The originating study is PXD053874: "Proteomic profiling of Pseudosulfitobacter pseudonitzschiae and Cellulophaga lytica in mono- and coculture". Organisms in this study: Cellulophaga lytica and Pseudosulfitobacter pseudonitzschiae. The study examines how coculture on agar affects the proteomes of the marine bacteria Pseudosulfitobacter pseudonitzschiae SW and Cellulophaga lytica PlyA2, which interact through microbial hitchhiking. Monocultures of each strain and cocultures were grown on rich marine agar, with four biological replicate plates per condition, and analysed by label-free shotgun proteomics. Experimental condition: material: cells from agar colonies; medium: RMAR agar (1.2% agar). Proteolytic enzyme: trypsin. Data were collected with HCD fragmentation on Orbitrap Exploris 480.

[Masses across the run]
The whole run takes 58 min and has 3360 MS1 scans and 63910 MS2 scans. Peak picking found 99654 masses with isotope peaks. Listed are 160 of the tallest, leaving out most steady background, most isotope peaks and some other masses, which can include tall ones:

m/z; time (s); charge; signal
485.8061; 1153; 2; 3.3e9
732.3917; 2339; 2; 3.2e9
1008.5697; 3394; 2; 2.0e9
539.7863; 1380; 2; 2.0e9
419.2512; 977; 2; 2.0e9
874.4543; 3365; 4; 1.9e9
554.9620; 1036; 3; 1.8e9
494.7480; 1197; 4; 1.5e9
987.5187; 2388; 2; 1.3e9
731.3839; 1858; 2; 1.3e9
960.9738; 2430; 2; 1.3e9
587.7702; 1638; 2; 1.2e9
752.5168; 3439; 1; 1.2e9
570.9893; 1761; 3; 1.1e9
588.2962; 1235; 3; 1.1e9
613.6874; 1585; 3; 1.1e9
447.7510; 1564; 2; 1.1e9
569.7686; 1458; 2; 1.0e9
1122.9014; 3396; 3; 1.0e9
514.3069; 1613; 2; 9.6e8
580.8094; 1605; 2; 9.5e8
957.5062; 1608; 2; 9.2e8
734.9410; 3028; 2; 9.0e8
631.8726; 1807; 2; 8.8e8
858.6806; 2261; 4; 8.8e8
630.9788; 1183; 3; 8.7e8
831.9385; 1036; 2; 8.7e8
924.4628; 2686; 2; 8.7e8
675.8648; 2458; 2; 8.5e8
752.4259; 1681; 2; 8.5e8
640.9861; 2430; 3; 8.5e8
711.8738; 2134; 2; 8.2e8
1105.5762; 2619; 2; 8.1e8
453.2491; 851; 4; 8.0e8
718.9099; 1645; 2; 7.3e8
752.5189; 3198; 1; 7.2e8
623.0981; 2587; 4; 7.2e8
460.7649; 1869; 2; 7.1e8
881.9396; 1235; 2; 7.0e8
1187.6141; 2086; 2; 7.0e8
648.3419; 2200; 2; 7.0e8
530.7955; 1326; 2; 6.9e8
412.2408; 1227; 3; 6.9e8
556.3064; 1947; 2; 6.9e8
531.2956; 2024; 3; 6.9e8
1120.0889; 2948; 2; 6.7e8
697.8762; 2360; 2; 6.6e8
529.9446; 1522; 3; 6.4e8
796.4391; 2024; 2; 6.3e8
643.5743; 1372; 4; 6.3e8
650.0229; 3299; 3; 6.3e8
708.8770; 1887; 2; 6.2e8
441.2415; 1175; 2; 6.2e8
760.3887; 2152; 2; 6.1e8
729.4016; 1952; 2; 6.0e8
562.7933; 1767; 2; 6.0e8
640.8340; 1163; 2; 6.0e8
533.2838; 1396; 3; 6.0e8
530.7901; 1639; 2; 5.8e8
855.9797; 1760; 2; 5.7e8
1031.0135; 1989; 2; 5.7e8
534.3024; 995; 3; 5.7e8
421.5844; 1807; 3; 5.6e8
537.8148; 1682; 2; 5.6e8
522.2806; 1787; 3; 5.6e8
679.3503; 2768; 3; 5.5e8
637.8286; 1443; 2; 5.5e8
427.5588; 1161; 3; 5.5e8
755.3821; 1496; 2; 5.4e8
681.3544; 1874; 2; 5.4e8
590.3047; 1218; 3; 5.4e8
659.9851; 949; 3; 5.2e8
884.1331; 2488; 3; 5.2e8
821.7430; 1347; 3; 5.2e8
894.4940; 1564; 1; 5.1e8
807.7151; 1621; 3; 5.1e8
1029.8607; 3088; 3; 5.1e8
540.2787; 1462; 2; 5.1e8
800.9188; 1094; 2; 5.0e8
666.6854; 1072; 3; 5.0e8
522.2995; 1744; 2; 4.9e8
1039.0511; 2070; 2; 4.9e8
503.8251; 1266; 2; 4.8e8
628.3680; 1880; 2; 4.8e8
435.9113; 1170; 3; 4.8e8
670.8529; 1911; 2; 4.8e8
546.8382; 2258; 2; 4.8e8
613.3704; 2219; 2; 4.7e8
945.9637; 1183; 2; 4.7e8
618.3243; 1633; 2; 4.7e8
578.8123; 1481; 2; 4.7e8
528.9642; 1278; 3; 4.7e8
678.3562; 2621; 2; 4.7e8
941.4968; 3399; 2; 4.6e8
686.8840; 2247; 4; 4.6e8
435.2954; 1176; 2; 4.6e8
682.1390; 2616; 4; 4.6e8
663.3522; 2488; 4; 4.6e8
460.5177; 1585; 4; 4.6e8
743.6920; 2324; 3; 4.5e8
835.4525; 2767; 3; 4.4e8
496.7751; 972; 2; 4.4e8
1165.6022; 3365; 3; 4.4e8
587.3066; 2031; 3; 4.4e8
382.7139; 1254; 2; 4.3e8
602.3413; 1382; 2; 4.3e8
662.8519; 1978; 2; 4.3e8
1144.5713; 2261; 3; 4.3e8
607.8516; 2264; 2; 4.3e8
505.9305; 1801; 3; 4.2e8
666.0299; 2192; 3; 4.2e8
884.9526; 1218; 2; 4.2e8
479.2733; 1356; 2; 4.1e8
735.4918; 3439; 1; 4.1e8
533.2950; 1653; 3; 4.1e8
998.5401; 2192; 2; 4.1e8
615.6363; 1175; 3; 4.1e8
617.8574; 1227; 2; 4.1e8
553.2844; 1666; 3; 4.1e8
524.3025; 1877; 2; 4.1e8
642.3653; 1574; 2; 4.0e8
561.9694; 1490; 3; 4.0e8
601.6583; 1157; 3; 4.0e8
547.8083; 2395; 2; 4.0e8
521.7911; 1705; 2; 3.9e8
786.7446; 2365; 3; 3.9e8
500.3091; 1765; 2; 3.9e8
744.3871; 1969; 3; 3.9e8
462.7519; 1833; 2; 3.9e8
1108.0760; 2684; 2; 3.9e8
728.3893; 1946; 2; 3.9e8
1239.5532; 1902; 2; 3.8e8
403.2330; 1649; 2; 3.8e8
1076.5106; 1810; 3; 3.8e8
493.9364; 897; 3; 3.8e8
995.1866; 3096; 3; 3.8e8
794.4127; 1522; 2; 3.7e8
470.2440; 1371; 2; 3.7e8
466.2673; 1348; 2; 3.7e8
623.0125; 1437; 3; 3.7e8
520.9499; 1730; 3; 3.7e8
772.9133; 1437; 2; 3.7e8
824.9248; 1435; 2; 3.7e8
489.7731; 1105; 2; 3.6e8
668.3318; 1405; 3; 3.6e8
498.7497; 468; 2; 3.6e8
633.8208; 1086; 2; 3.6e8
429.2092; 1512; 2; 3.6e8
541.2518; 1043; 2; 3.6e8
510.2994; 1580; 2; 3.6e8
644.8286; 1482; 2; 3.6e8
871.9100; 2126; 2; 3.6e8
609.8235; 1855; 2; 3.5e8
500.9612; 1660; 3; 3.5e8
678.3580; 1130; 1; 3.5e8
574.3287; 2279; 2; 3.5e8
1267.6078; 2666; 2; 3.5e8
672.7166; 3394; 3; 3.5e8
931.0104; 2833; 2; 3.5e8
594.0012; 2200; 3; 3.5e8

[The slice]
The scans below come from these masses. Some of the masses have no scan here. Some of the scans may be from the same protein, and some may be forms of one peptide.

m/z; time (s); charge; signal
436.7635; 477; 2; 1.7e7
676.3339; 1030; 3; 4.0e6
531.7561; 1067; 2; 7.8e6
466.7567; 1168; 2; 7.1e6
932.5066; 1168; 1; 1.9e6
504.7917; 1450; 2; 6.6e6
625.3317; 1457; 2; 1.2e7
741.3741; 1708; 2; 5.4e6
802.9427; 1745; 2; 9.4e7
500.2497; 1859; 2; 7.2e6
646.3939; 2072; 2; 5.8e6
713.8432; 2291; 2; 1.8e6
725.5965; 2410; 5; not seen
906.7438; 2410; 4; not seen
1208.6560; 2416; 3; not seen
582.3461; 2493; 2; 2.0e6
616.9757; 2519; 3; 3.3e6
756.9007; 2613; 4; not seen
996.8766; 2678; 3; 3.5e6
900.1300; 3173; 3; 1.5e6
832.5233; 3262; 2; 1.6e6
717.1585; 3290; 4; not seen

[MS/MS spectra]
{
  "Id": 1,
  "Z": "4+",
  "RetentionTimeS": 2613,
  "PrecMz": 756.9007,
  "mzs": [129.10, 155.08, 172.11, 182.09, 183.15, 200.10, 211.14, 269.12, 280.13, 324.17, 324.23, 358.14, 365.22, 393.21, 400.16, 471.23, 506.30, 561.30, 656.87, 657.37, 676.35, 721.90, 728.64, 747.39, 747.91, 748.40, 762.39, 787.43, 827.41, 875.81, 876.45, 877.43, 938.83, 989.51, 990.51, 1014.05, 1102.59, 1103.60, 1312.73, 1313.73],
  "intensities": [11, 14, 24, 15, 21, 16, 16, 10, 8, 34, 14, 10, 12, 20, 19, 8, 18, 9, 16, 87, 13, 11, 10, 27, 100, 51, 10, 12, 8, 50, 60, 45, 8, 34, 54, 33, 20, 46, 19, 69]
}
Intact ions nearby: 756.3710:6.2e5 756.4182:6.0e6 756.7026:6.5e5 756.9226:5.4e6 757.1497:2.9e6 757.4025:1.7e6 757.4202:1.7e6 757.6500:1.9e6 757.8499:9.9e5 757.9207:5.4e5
Potential peptides:
* GGPGMPEMLKPTAAIMGAGLGKDVALITDGR, probability 60%
What each peak is:
561.30: y5
721.90: y15 2+
787.43: y16 2+
1014.05: y21 2+
875.81: y26 3+
269.12: b4
400.16: b5
Further peaks fit a co-eluting peptide: QAPILLEAQEMLR, 2+, precursor 756.42. Ions: b2 200.10, y6 747.39, y8 989.51, y9 1102.59, y11 1312.73

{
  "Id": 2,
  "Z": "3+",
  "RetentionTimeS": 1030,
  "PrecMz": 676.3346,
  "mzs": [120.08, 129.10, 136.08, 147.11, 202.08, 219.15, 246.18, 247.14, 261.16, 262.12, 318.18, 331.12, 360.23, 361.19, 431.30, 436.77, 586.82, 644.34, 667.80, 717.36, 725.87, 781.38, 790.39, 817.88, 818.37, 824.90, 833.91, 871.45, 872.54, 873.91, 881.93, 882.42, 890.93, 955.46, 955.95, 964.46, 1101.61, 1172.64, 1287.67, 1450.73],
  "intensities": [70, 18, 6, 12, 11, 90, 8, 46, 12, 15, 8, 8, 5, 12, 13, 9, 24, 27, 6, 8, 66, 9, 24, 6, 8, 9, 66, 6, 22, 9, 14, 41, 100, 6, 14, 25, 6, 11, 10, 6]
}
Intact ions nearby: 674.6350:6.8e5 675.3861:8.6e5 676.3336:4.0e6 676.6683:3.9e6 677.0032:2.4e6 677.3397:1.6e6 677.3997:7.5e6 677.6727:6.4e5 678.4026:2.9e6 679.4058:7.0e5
Potential peptides:
* VFNSEYDANDGIRDGKVK, probability 99%
What each peak is:
147.11: y1
246.18: y2
431.30: y4
872.54: y8
436.77: y8 2+
1101.61: y10
1172.64: y11
586.82: y11 2+
1287.67: y12
644.34: y12 2+
1450.73: y13
725.87: y13 2+
790.39: y14 2+
833.91: y15 2+
890.93: y16 2+
964.46: y17 2+
247.14: b2
361.19: b3
129.10: y1-H2O
717.36: y13-NH3 2+
781.38: y14-H2O 2+
824.90: y15-H2O 2+
881.93: y16-H2O 2+
955.46: y17-H2O 2+
955.95: y17-NH3 2+
219.15: a2
202.08: internal NS
262.12: internal FN
331.12: internal NSE
120.08: imm(F)
136.08: imm(Y)

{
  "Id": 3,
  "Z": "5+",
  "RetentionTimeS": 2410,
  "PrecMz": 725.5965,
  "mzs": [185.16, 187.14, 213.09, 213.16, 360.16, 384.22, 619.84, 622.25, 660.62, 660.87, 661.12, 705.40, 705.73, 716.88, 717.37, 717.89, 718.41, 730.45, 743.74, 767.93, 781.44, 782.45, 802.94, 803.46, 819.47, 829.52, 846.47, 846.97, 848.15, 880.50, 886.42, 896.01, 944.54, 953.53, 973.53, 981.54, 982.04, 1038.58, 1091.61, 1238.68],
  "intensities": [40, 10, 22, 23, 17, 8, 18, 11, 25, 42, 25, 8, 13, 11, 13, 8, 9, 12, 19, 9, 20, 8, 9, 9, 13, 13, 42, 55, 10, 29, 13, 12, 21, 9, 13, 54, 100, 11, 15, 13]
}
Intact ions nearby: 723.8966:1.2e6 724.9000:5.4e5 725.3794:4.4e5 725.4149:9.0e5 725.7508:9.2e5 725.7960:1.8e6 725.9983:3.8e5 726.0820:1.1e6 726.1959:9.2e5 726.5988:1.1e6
Potential peptides:
* TLAENLEDVPSLIDGQDVIRPLENPIKATGHLR, probability 60%
What each peak is:
705.40: y19 3+
743.74: y20 3+
781.44: y21 3+
848.15: y23 3+
880.50: y24 3+
886.42: b8
187.14: a2
705.73: y19 3+ 13C

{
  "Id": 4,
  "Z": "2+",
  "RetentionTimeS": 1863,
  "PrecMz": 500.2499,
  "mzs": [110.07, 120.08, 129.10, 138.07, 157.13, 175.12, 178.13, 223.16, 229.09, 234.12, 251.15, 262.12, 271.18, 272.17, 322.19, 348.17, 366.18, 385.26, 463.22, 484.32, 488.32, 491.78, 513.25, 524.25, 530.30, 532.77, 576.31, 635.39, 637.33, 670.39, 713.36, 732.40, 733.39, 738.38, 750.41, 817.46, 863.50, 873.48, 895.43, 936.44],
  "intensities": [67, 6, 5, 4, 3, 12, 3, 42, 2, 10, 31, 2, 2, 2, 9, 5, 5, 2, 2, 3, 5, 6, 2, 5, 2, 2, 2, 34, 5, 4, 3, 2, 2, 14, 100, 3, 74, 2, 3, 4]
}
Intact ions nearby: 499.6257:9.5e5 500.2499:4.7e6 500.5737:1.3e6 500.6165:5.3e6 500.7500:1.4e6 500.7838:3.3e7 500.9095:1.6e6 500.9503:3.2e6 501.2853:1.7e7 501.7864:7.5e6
Potential peptides:
* NFTISDFR, probability 90%
What each peak is:
175.12: y1
322.19: y2
524.25: y4
637.33: y5
738.38: y6
262.12: b2
234.12: a2
120.08: imm(F)
Further peaks fit a co-eluting peptide: GGNVLNKFDAVIPR, 3+, precursor 500.62. Ions: b3 229.09, y2 272.17, y3 385.26, y4 484.32, y7 817.46

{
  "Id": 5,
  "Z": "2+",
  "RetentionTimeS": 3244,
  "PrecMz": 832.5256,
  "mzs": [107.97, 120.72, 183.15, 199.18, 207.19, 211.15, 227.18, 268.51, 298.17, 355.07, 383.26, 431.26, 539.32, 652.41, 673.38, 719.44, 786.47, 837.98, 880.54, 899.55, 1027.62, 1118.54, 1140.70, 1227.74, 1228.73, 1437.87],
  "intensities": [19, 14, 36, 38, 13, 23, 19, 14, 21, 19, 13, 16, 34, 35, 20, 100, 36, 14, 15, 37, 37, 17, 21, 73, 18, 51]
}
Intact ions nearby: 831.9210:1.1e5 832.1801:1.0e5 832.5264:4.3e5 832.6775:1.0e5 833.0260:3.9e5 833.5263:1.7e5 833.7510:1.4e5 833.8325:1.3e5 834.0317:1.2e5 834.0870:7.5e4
Potential peptides:
* IIPLSLQLLLENAVK, probability 99%
What each peak is:
431.26: y4
673.38: y6
786.47: y7
899.55: y8
1027.62: y9
1140.70: y10
1227.74: y11
1437.87: y13
719.44: y13 2+
227.18: b2
199.18: a2
183.15: internal IP-CO
211.15: internal IP
298.17: internal PLS
539.32: internal PLSLQ
652.41: internal PLSLQL

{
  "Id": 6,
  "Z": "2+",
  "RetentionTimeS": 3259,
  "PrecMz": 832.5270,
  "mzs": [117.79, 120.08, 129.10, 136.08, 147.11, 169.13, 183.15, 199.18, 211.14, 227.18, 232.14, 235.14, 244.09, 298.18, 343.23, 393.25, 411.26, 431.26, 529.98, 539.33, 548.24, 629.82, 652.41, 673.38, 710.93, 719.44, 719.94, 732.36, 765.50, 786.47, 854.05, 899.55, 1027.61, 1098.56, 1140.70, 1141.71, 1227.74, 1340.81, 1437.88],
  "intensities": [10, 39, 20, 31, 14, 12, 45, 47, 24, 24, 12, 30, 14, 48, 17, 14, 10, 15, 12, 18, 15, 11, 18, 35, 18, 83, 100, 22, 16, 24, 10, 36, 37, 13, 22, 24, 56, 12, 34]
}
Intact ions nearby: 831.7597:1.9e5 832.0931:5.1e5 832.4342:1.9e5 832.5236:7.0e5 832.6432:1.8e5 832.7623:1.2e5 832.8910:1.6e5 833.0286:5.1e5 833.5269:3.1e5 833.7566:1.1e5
Same precursor as scan 5 and at about the same time. Recurring here: scan 5's y6, y7, y8, y9, y10, y11, y13 and y13 2+.
Potential peptides:
* IIPLSLQLLLENAVK, probability 99%
What each peak is:
147.11: y1
431.26: y4
673.38: y6
786.47: y7
899.55: y8
1027.61: y9
1140.70: y10
1227.74: y11
1340.81: y12
1437.88: y13
719.44: y13 2+
227.18: b2
765.50: b7
129.10: y1-H2O
710.93: y13-NH3 2+
199.18: a2
183.15: internal IP-CO
211.14: internal IP
244.09: internal EN
298.18: internal PLS
411.26: internal IPLS
719.94: y13 2+ 13C
1141.71: y10 13C

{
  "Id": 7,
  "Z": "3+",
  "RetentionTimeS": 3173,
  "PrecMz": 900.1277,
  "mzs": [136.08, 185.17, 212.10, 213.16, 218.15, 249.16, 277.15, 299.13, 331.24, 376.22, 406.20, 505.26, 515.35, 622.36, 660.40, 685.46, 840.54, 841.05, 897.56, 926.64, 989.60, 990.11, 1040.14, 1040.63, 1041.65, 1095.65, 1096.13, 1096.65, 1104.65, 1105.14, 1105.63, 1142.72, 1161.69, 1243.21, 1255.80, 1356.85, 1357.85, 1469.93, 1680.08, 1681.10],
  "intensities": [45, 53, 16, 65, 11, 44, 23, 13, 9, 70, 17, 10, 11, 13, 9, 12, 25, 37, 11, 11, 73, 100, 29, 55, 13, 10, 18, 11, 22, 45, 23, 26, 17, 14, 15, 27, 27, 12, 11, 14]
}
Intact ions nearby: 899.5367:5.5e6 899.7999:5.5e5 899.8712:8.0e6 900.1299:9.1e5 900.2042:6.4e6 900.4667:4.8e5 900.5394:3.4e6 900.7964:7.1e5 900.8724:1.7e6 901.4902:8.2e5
Potential peptides:
* IYEAPNSVYVADFIGDVNILEGTAK, probability 60%
What each peak is:
218.15: y2
376.22: y4
505.26: y5
277.15: b2
406.20: b3
249.16: a2
299.13: internal PNS
136.08: imm(Y)
Further peaks fit a co-eluting peptide: VIYIETPSNPLLTITDLKAVALLAK, 3+, precursor 899.54. Ions: b2 213.16, y5 515.35, y7 685.46, y9 926.64, y11 1142.72, y12 1255.80, y13 1356.85, y14 1469.93

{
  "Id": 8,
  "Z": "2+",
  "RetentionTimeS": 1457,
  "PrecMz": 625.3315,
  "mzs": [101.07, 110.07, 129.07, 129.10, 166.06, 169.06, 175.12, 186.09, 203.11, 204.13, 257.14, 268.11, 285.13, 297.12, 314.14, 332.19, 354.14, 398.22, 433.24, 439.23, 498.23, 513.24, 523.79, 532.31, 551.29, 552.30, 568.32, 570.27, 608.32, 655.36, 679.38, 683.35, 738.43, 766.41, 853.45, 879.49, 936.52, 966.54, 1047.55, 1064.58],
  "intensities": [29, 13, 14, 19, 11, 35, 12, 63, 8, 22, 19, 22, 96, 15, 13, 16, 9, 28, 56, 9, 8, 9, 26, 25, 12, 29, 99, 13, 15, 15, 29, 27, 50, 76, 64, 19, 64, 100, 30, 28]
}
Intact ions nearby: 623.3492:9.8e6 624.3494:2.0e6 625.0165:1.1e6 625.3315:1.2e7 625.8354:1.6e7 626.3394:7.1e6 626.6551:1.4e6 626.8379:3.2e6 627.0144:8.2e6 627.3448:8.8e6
Potential peptides:
* GQQGLSFVTQGK, probability 99%
What each peak is:
204.13: y2
332.19: y3
433.24: y4
532.31: y5
679.38: y6
766.41: y7
879.49: y8
936.52: y9
1064.58: y10
186.09: b2
314.14: b3
129.10: y1-H2O
1047.55: y10-NH3
523.79: y10-H2O 2+
169.06: b2-NH3
297.12: b3-NH3
354.14: b4-NH3
101.07: imm(Q)
Further peaks fit a co-eluting peptide: FHLDGIPPAQR, 2+, precursor 625.84. Ions: y1 175.12, b2 285.13, b3 398.22, b4 513.24, y5 568.32, b5 570.27, b6 683.35, y7 738.43, y8 853.45, y9 966.54

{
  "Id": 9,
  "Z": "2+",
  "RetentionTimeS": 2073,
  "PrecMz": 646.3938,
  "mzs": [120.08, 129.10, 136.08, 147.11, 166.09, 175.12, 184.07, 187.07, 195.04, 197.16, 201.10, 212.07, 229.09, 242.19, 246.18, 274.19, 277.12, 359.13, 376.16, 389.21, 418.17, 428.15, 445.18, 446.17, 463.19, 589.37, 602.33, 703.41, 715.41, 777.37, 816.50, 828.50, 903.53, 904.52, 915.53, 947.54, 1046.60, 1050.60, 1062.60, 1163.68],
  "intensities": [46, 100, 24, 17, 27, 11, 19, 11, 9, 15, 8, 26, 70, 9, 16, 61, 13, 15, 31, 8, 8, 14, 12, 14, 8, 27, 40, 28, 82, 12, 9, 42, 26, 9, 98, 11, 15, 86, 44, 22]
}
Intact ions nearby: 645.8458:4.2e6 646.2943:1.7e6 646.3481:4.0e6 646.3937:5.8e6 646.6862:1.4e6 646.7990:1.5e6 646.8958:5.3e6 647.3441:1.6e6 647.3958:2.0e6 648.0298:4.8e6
Potential peptides:
* KIFSLNPFVVK, probability 99%
What each peak is:
147.11: y1
246.18: y2
816.50: y7
903.53: y8
1050.60: y9
1163.68: y10
242.19: b2
589.37: b5
703.41: b6
947.54: b8
1046.60: b9
129.10: y1-H2O
120.08: imm(F)
Further peaks fit a co-eluting peptide: NNFSILNVDVR, 2+, precursor 645.85. Ions: y1 175.12, b2 229.09, y2 274.19, b3 376.16, b4 463.19, y5 602.33, y6 715.41, y7 828.50, y8 915.53, y9 1062.60

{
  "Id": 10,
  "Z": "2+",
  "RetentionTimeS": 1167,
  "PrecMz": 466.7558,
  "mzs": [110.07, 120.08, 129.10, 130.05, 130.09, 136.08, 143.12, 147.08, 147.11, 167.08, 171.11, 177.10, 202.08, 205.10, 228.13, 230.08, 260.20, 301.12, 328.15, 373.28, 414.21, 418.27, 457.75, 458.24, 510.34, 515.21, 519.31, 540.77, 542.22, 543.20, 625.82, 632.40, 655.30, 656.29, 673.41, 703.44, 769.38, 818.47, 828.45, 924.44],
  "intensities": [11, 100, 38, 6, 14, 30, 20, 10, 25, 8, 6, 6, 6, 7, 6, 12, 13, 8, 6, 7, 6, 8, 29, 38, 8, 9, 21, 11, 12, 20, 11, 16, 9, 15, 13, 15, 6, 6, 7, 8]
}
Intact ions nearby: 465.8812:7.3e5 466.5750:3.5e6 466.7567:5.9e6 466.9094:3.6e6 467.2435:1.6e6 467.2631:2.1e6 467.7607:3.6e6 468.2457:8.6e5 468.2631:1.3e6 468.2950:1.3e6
Potential peptides:
* QMYHLLK, probability 99%
What each peak is:
147.11: y1
260.20: y2
373.28: y3
510.34: y4
129.10: y1-H2O
130.09: y1-NH3
542.22: b4-H2O
543.20: b4-NH3
655.30: b5-H2O
656.29: b5-NH3
328.15: b5-H2O 2+
769.38: b6-NH3
457.75: p-H2O 2+
458.24: p-NH3 2+
414.21: internal YHL
110.07: imm(H)
136.08: imm(Y)

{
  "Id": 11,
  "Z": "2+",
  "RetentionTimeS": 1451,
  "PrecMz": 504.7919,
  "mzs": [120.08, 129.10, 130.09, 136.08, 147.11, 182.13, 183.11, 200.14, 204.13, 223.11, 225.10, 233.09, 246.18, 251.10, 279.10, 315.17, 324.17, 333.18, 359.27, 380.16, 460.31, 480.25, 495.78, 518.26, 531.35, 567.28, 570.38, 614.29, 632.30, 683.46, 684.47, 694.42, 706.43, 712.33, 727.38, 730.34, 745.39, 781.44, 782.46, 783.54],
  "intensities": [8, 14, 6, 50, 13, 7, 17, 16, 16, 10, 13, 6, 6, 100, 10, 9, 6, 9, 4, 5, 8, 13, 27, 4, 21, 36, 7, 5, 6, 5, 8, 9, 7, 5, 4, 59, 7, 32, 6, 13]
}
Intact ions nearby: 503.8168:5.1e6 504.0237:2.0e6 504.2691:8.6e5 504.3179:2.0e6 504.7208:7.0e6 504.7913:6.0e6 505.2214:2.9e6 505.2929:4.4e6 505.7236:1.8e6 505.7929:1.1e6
Potential peptides:
* QVSYATLVK, probability 99%
What each peak is:
147.11: y1
246.18: y2
359.27: y3
460.31: y4
531.35: y5
694.42: y6
781.44: y7
315.17: b3
129.10: y1-H2O
130.09: y1-NH3
632.30: b6-H2O
745.39: b7-H2O
200.14: a2
495.78: p-H2O 2+
136.08: imm(Y)

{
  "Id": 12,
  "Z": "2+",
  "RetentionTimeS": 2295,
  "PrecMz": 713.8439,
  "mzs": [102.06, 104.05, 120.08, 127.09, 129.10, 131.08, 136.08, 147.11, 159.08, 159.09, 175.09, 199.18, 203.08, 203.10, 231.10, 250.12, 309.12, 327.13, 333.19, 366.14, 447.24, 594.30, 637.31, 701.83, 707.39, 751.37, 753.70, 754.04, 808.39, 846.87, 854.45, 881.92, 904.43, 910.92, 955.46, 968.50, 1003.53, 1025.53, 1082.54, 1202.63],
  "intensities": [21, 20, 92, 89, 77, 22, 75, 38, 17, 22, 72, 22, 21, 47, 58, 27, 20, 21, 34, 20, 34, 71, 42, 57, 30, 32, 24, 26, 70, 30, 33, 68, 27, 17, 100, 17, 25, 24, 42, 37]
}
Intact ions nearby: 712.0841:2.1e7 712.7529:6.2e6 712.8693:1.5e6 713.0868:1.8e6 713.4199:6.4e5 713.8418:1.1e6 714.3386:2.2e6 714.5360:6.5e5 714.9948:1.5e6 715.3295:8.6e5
Potential peptides:
* EGGTGGNFIFNWK, probability 99%
What each peak is:
147.11: y1
333.19: y2
447.24: y3
594.30: y4
707.39: y5
854.45: y6
968.50: y7
1025.53: y8
1082.54: y9
129.10: y1-H2O
327.13: b4-H2O
102.06: a1
159.08: a2
120.08: imm(F)
159.09: imm(W)

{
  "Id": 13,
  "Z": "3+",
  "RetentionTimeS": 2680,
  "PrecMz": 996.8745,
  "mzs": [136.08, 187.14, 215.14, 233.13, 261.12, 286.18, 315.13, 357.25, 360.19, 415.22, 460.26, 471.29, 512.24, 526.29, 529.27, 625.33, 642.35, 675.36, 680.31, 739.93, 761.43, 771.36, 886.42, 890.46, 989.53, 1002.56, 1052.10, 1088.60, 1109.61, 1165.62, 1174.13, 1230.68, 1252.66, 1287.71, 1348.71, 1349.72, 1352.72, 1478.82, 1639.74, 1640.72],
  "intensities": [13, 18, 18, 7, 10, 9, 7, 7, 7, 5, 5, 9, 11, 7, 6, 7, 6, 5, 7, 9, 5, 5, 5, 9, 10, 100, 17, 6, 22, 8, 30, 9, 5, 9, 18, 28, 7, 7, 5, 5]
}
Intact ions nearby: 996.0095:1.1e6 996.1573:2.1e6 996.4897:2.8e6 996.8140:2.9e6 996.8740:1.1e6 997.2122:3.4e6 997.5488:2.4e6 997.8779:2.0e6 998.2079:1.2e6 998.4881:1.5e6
Potential peptides:
* TLAENLEDVPSLIDGQDVIRPLENPIK, probability 90%
What each peak is:
357.25: y3
471.29: y4
1478.82: y13
739.93: y13 2+
1002.56: y18 2+
1052.10: y19 2+
1109.61: y20 2+
1174.13: y21 2+
1230.68: y22 2+
1287.71: y23 2+
215.14: b2
286.18: b3
415.22: b4
529.27: b5
642.35: b6
886.42: b8
1165.62: y21-NH3 2+
512.24: b5-NH3
625.33: b6-NH3
187.14: a2
315.13: internal AEN
526.29: internal PSLID
Further peaks fit a co-eluting peptide: LQYFDHEINESYVPYVVETSIGLDR, 3+, precursor 996.16. Ions: y8 890.46, y9 989.53, y10 1088.60, y12 1348.71

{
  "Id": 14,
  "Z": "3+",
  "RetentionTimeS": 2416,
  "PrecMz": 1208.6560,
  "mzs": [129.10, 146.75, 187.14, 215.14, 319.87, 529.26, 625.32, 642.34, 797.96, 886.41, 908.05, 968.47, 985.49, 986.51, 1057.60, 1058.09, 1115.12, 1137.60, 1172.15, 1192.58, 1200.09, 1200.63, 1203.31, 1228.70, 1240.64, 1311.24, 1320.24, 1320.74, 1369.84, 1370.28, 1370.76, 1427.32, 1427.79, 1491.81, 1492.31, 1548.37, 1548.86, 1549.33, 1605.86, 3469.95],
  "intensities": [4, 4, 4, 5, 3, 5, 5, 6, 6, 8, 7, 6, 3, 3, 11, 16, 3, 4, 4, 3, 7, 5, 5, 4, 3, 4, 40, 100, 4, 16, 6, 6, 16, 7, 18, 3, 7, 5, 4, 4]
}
Against scan 13, the neutral mass is about 635.34 Da heavier. The peaks in common include scan 13's b2, b5, b6 and b8. Moved by the same mass, divided by the ion's charge: that scan's y13 2+ to 1057.60 (y19 2+ here), y18 2+ to 1320.24 (y24 2+ here), y21 2+ to 1491.81 (y27 2+ here), y22 2+ to 1548.37 (y28 2+ here).
Potential peptides:
* TLAENLEDVPSLIDGQDVIRPLENPIKATGHLR, probability 60%
What each peak is:
1057.60: y19 2+
1115.12: y20 2+
1320.24: y24 2+
1491.81: y27 2+
1548.37: y28 2+
215.14: b2
529.26: b5
642.34: b6
886.41: b8
985.49: b9
1311.24: y24-H2O 2+
625.32: b6-NH3
968.47: b9-NH3
187.14: a2
1320.74: y24 2+ 13C
1492.31: y27 2+ 13C
1548.86: y28 2+ 13C

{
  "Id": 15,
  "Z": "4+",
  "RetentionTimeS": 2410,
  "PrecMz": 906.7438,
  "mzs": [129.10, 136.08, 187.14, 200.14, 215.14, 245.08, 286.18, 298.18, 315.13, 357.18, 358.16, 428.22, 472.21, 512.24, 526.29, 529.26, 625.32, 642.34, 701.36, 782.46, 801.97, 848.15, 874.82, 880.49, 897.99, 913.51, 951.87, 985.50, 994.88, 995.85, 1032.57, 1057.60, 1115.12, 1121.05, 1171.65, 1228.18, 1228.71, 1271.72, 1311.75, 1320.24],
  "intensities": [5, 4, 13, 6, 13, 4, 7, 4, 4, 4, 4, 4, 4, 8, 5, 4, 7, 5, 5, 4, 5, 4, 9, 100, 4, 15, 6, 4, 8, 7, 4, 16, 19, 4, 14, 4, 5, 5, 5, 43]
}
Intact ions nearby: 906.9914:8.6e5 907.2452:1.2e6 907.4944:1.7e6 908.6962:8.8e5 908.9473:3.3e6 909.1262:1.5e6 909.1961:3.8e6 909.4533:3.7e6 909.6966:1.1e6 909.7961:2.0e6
Against scan 13, the neutral mass is about 635.34 Da heavier. The peaks in common include scan 13's b2, b3, b5 and b6. Moved by the same mass, divided by the ion's charge: scan 13's y13 2+ to 1057.60 (y19 2+ here), y18 2+ to 1320.24 (y24 2+ here).
Potential peptides:
* TLAENLEDVPSLIDGQDVIRPLENPIKATGHLR, probability 90%
What each peak is:
782.46: y7
1057.60: y19 2+
1115.12: y20 2+
1171.65: y21 2+
1228.18: y22 2+
1271.72: y23 2+
848.15: y23 3+
1320.24: y24 2+
880.49: y24 3+
913.51: y25 3+
951.87: y26 3+
994.88: y27 3+
1032.57: y28 3+
215.14: b2
286.18: b3
529.26: b5
642.34: b6
985.50: b9
512.24: b5-NH3
625.32: b6-NH3
187.14: a2
200.14: internal KA
245.08: internal ED
298.18: internal PSL
315.13: internal AEN
357.18: internal ENL
358.16: internal LED
428.22: internal LAEN
472.21: internal NLED
526.29: internal PSLID

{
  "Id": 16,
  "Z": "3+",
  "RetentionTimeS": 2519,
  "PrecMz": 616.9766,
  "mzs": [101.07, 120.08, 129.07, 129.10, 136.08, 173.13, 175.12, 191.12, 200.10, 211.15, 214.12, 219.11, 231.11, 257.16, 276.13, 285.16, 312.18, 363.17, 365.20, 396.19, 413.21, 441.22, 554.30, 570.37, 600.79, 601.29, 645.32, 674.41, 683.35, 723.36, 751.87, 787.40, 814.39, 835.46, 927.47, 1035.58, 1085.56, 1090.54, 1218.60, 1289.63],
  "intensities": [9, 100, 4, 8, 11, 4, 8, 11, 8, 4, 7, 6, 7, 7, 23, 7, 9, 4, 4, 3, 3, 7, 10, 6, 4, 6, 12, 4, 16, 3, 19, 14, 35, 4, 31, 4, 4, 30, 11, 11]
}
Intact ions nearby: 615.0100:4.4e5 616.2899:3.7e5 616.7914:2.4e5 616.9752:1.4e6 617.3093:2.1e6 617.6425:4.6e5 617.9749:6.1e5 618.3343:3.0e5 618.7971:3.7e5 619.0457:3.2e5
Potential peptides:
* GAFAGGVAQYLMEIEHR, probability 99%
What each peak is:
175.12: y1
312.18: y2
441.22: y3
554.30: y4
683.35: y5
814.39: y6
927.47: y7
1090.54: y8
1218.60: y9
1289.63: y10
645.32: y10 2+
723.36: y12 2+
751.87: y13 2+
787.40: y14 2+
129.07: b2
276.13: b3
600.79: y9-H2O 2+
601.29: y9-NH3 2+
101.07: a2
191.12: internal AF-CO
200.10: internal AQ
214.12: internal GGV
219.11: internal AF
285.16: internal AGGV
363.17: internal AQY
120.08: imm(F)
136.08: imm(Y)

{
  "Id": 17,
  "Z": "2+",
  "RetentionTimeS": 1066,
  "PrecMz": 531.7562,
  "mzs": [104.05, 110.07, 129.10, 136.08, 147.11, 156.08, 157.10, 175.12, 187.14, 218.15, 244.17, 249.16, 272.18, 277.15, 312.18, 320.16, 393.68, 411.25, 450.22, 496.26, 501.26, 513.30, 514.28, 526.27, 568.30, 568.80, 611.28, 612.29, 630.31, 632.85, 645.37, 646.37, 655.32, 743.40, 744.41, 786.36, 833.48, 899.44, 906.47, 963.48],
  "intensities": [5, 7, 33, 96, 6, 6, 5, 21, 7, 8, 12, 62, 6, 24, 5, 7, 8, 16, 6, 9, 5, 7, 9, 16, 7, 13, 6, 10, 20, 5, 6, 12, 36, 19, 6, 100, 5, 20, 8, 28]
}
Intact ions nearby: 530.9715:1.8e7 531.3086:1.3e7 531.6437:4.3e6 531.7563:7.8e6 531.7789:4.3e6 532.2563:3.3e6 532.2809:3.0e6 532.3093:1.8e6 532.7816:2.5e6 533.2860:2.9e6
Potential peptides:
* YLMEDVHR, probability 99%
What each peak is:
175.12: y1
312.18: y2
411.25: y3
526.27: y4
655.32: y5
786.36: y6
393.68: y6 2+
899.44: y7
450.22: y7 2+
277.15: b2
249.16: a2
104.05: imm(M)
110.07: imm(H)
136.08: imm(Y)
Further peaks fit a co-eluting peptide: VGYLEQEPK, 2+, precursor 531.78. Ions: y1 147.11, b2 157.10, y2 244.17, b3 320.16, y4 501.26, y5 630.31, y6 743.40, y8 963.48

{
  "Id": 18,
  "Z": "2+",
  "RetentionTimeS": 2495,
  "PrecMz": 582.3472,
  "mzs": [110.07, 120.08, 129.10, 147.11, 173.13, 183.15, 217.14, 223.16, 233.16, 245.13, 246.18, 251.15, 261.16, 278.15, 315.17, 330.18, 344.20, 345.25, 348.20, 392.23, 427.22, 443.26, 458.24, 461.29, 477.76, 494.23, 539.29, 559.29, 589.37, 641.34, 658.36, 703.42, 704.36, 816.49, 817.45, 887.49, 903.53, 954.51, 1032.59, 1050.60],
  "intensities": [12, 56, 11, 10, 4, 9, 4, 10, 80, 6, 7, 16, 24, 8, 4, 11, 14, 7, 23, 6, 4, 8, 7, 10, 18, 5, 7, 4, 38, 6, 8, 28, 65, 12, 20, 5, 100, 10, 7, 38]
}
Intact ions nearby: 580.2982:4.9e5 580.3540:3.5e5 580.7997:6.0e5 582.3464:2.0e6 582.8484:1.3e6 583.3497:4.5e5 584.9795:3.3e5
Relative to scan 9, the neutral mass is about 128.09 Da lighter. Recurring here: scan 9's y1, y2, y8 and y9.
Potential peptides:
* IFSLNPFVVK, probability 99%
What each peak is:
147.11: y1
246.18: y2
345.25: y3
589.37: y5
703.42: y6
903.53: y8
1050.60: y9
261.16: b2
129.10: y1-H2O
1032.59: y9-H2O
330.18: b3-H2O
443.26: b4-H2O
233.16: a2
217.14: internal PF-CO
245.13: internal PF
315.17: internal SLN
344.20: internal PFV
458.24: internal NPFV
120.08: imm(F)

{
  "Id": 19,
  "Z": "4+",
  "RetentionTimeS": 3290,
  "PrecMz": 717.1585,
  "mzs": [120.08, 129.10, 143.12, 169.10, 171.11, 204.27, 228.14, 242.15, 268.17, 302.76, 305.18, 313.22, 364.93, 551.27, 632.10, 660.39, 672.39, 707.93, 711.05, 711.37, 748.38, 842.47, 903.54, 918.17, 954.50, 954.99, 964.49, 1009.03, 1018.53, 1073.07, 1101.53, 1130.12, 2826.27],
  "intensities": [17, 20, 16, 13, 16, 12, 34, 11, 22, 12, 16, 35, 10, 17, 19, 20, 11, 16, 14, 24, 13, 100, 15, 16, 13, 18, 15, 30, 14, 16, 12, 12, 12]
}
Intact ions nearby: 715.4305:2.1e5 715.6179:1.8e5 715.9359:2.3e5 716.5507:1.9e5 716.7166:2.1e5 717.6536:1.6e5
Potential peptides:
* IGGIPAVLKYLLENGLLHGDC[+71.0371]LTVTGK, probability 90%
What each peak is:
305.18: y3
964.49: y9
1101.53: y10
551.27: y10 2+
1009.03: y18 2+
1073.07: y19 2+
842.47: y23 3+
918.17: y26 3+
171.11: b2
228.14: b3
129.10: y1-H2O
143.12: a2
169.10: internal PA
268.17: internal GIP

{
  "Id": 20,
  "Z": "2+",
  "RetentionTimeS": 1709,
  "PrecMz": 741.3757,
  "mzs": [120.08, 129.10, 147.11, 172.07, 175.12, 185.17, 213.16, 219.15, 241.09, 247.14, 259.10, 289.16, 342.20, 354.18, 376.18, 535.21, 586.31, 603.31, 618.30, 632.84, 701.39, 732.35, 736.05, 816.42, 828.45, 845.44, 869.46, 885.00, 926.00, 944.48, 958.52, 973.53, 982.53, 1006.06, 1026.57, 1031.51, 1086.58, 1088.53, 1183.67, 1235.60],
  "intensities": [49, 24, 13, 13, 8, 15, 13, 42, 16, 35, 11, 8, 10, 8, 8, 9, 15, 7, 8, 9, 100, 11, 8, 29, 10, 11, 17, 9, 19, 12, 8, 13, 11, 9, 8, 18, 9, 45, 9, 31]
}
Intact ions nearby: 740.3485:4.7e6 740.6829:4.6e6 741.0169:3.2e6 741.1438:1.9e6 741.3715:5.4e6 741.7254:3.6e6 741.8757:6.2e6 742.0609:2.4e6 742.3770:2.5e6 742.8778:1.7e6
Potential peptides:
* VFFGSQDPTTLNR, probability 99%
What each peak is:
175.12: y1
289.16: y2
701.39: y6
816.42: y7
944.48: y8
1031.51: y9
1088.53: y10
1235.60: y11
618.30: y11 2+
247.14: b2
219.15: a2
120.08: imm(F)

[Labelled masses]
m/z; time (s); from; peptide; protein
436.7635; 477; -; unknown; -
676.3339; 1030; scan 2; VFNSEYDANDGIRDGKVK; ilvD
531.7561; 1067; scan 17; YLMEDVHR; ilvD
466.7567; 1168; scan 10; QMYHLLK; ilvD
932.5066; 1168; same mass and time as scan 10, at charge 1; QMYHLLK; ilvD
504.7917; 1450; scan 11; QVSYATLVK; msrA
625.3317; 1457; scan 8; GQQGLSFVTQGK; DUF3124 domain-containing protein (F0RFY3)
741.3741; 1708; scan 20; VFFGSQDPTTLNR; msrA
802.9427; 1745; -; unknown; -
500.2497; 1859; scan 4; NFTISDFR; Patatin (F0RB03)
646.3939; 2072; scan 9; KIFSLNPFVVK; Patatin (F0RB03)
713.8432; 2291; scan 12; EGGTGGNFIFNWK; DUF3124 domain-containing protein (F0RFY3)
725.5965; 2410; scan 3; TLAENLEDVPSLIDGQDVIRPLENPIKATGHLR (uncertain); ilvD, if the peptide is right
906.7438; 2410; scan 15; TLAENLEDVPSLIDGQDVIRPLENPIKATGHLR; ilvD
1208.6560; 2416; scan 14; TLAENLEDVPSLIDGQDVIRPLENPIKATGHLR (uncertain); ilvD, if the peptide is right
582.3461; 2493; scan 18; IFSLNPFVVK; Patatin (F0RB03)
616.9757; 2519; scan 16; GAFAGGVAQYLMEIEHR; Patatin (F0RB03)
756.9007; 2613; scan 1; GGPGMPEMLKPTAAIMGAGLGKDVALITDGR (uncertain); ilvD, if the peptide is right
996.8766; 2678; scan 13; TLAENLEDVPSLIDGQDVIRPLENPIK; ilvD
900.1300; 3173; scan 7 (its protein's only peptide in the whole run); IYEAPNSVYVADFIGDVNILEGTAK (uncertain); potA, if the peptide is right (rests on one peptide)
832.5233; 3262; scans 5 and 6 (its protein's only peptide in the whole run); IIPLSLQLLLENAVK; Signal transduction histidine kinase, LytS (F0RI51) (rests on one peptide)
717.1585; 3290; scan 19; IGGIPAVLKYLLENGLLHGDC[+71.0371]LTVTGK; ilvD

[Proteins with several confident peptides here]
- Scans 2, 10, 13, 15, 17 and 19: 6 peptides of Dihydroxy-acid dehydratase (ilvD, F0RAY6). These scans cover residues 238-244, 313-380 and 409-426 of its 558 residues. Scans 1, 3 and 14 may belong here too.
- Scans 4, 9, 16 and 18: 4 peptides of Patatin (Celly_2763, F0RB03). These scans cover residues 13-29, 66-76 and 115-122 of its 304 residues.
- Scans 8 and 12: 2 peptides of DUF3124 domain-containing protein (Celly_0108, F0RFY3). These scans cover residues 122-134 and 153-164 of its 167 residues.
- Scans 11 and 20: 2 peptides of Peptide methionine sulfoxide reductase MsrA (msrA, F0RFE3). These scans cover residues 109-130 of its 225 residues.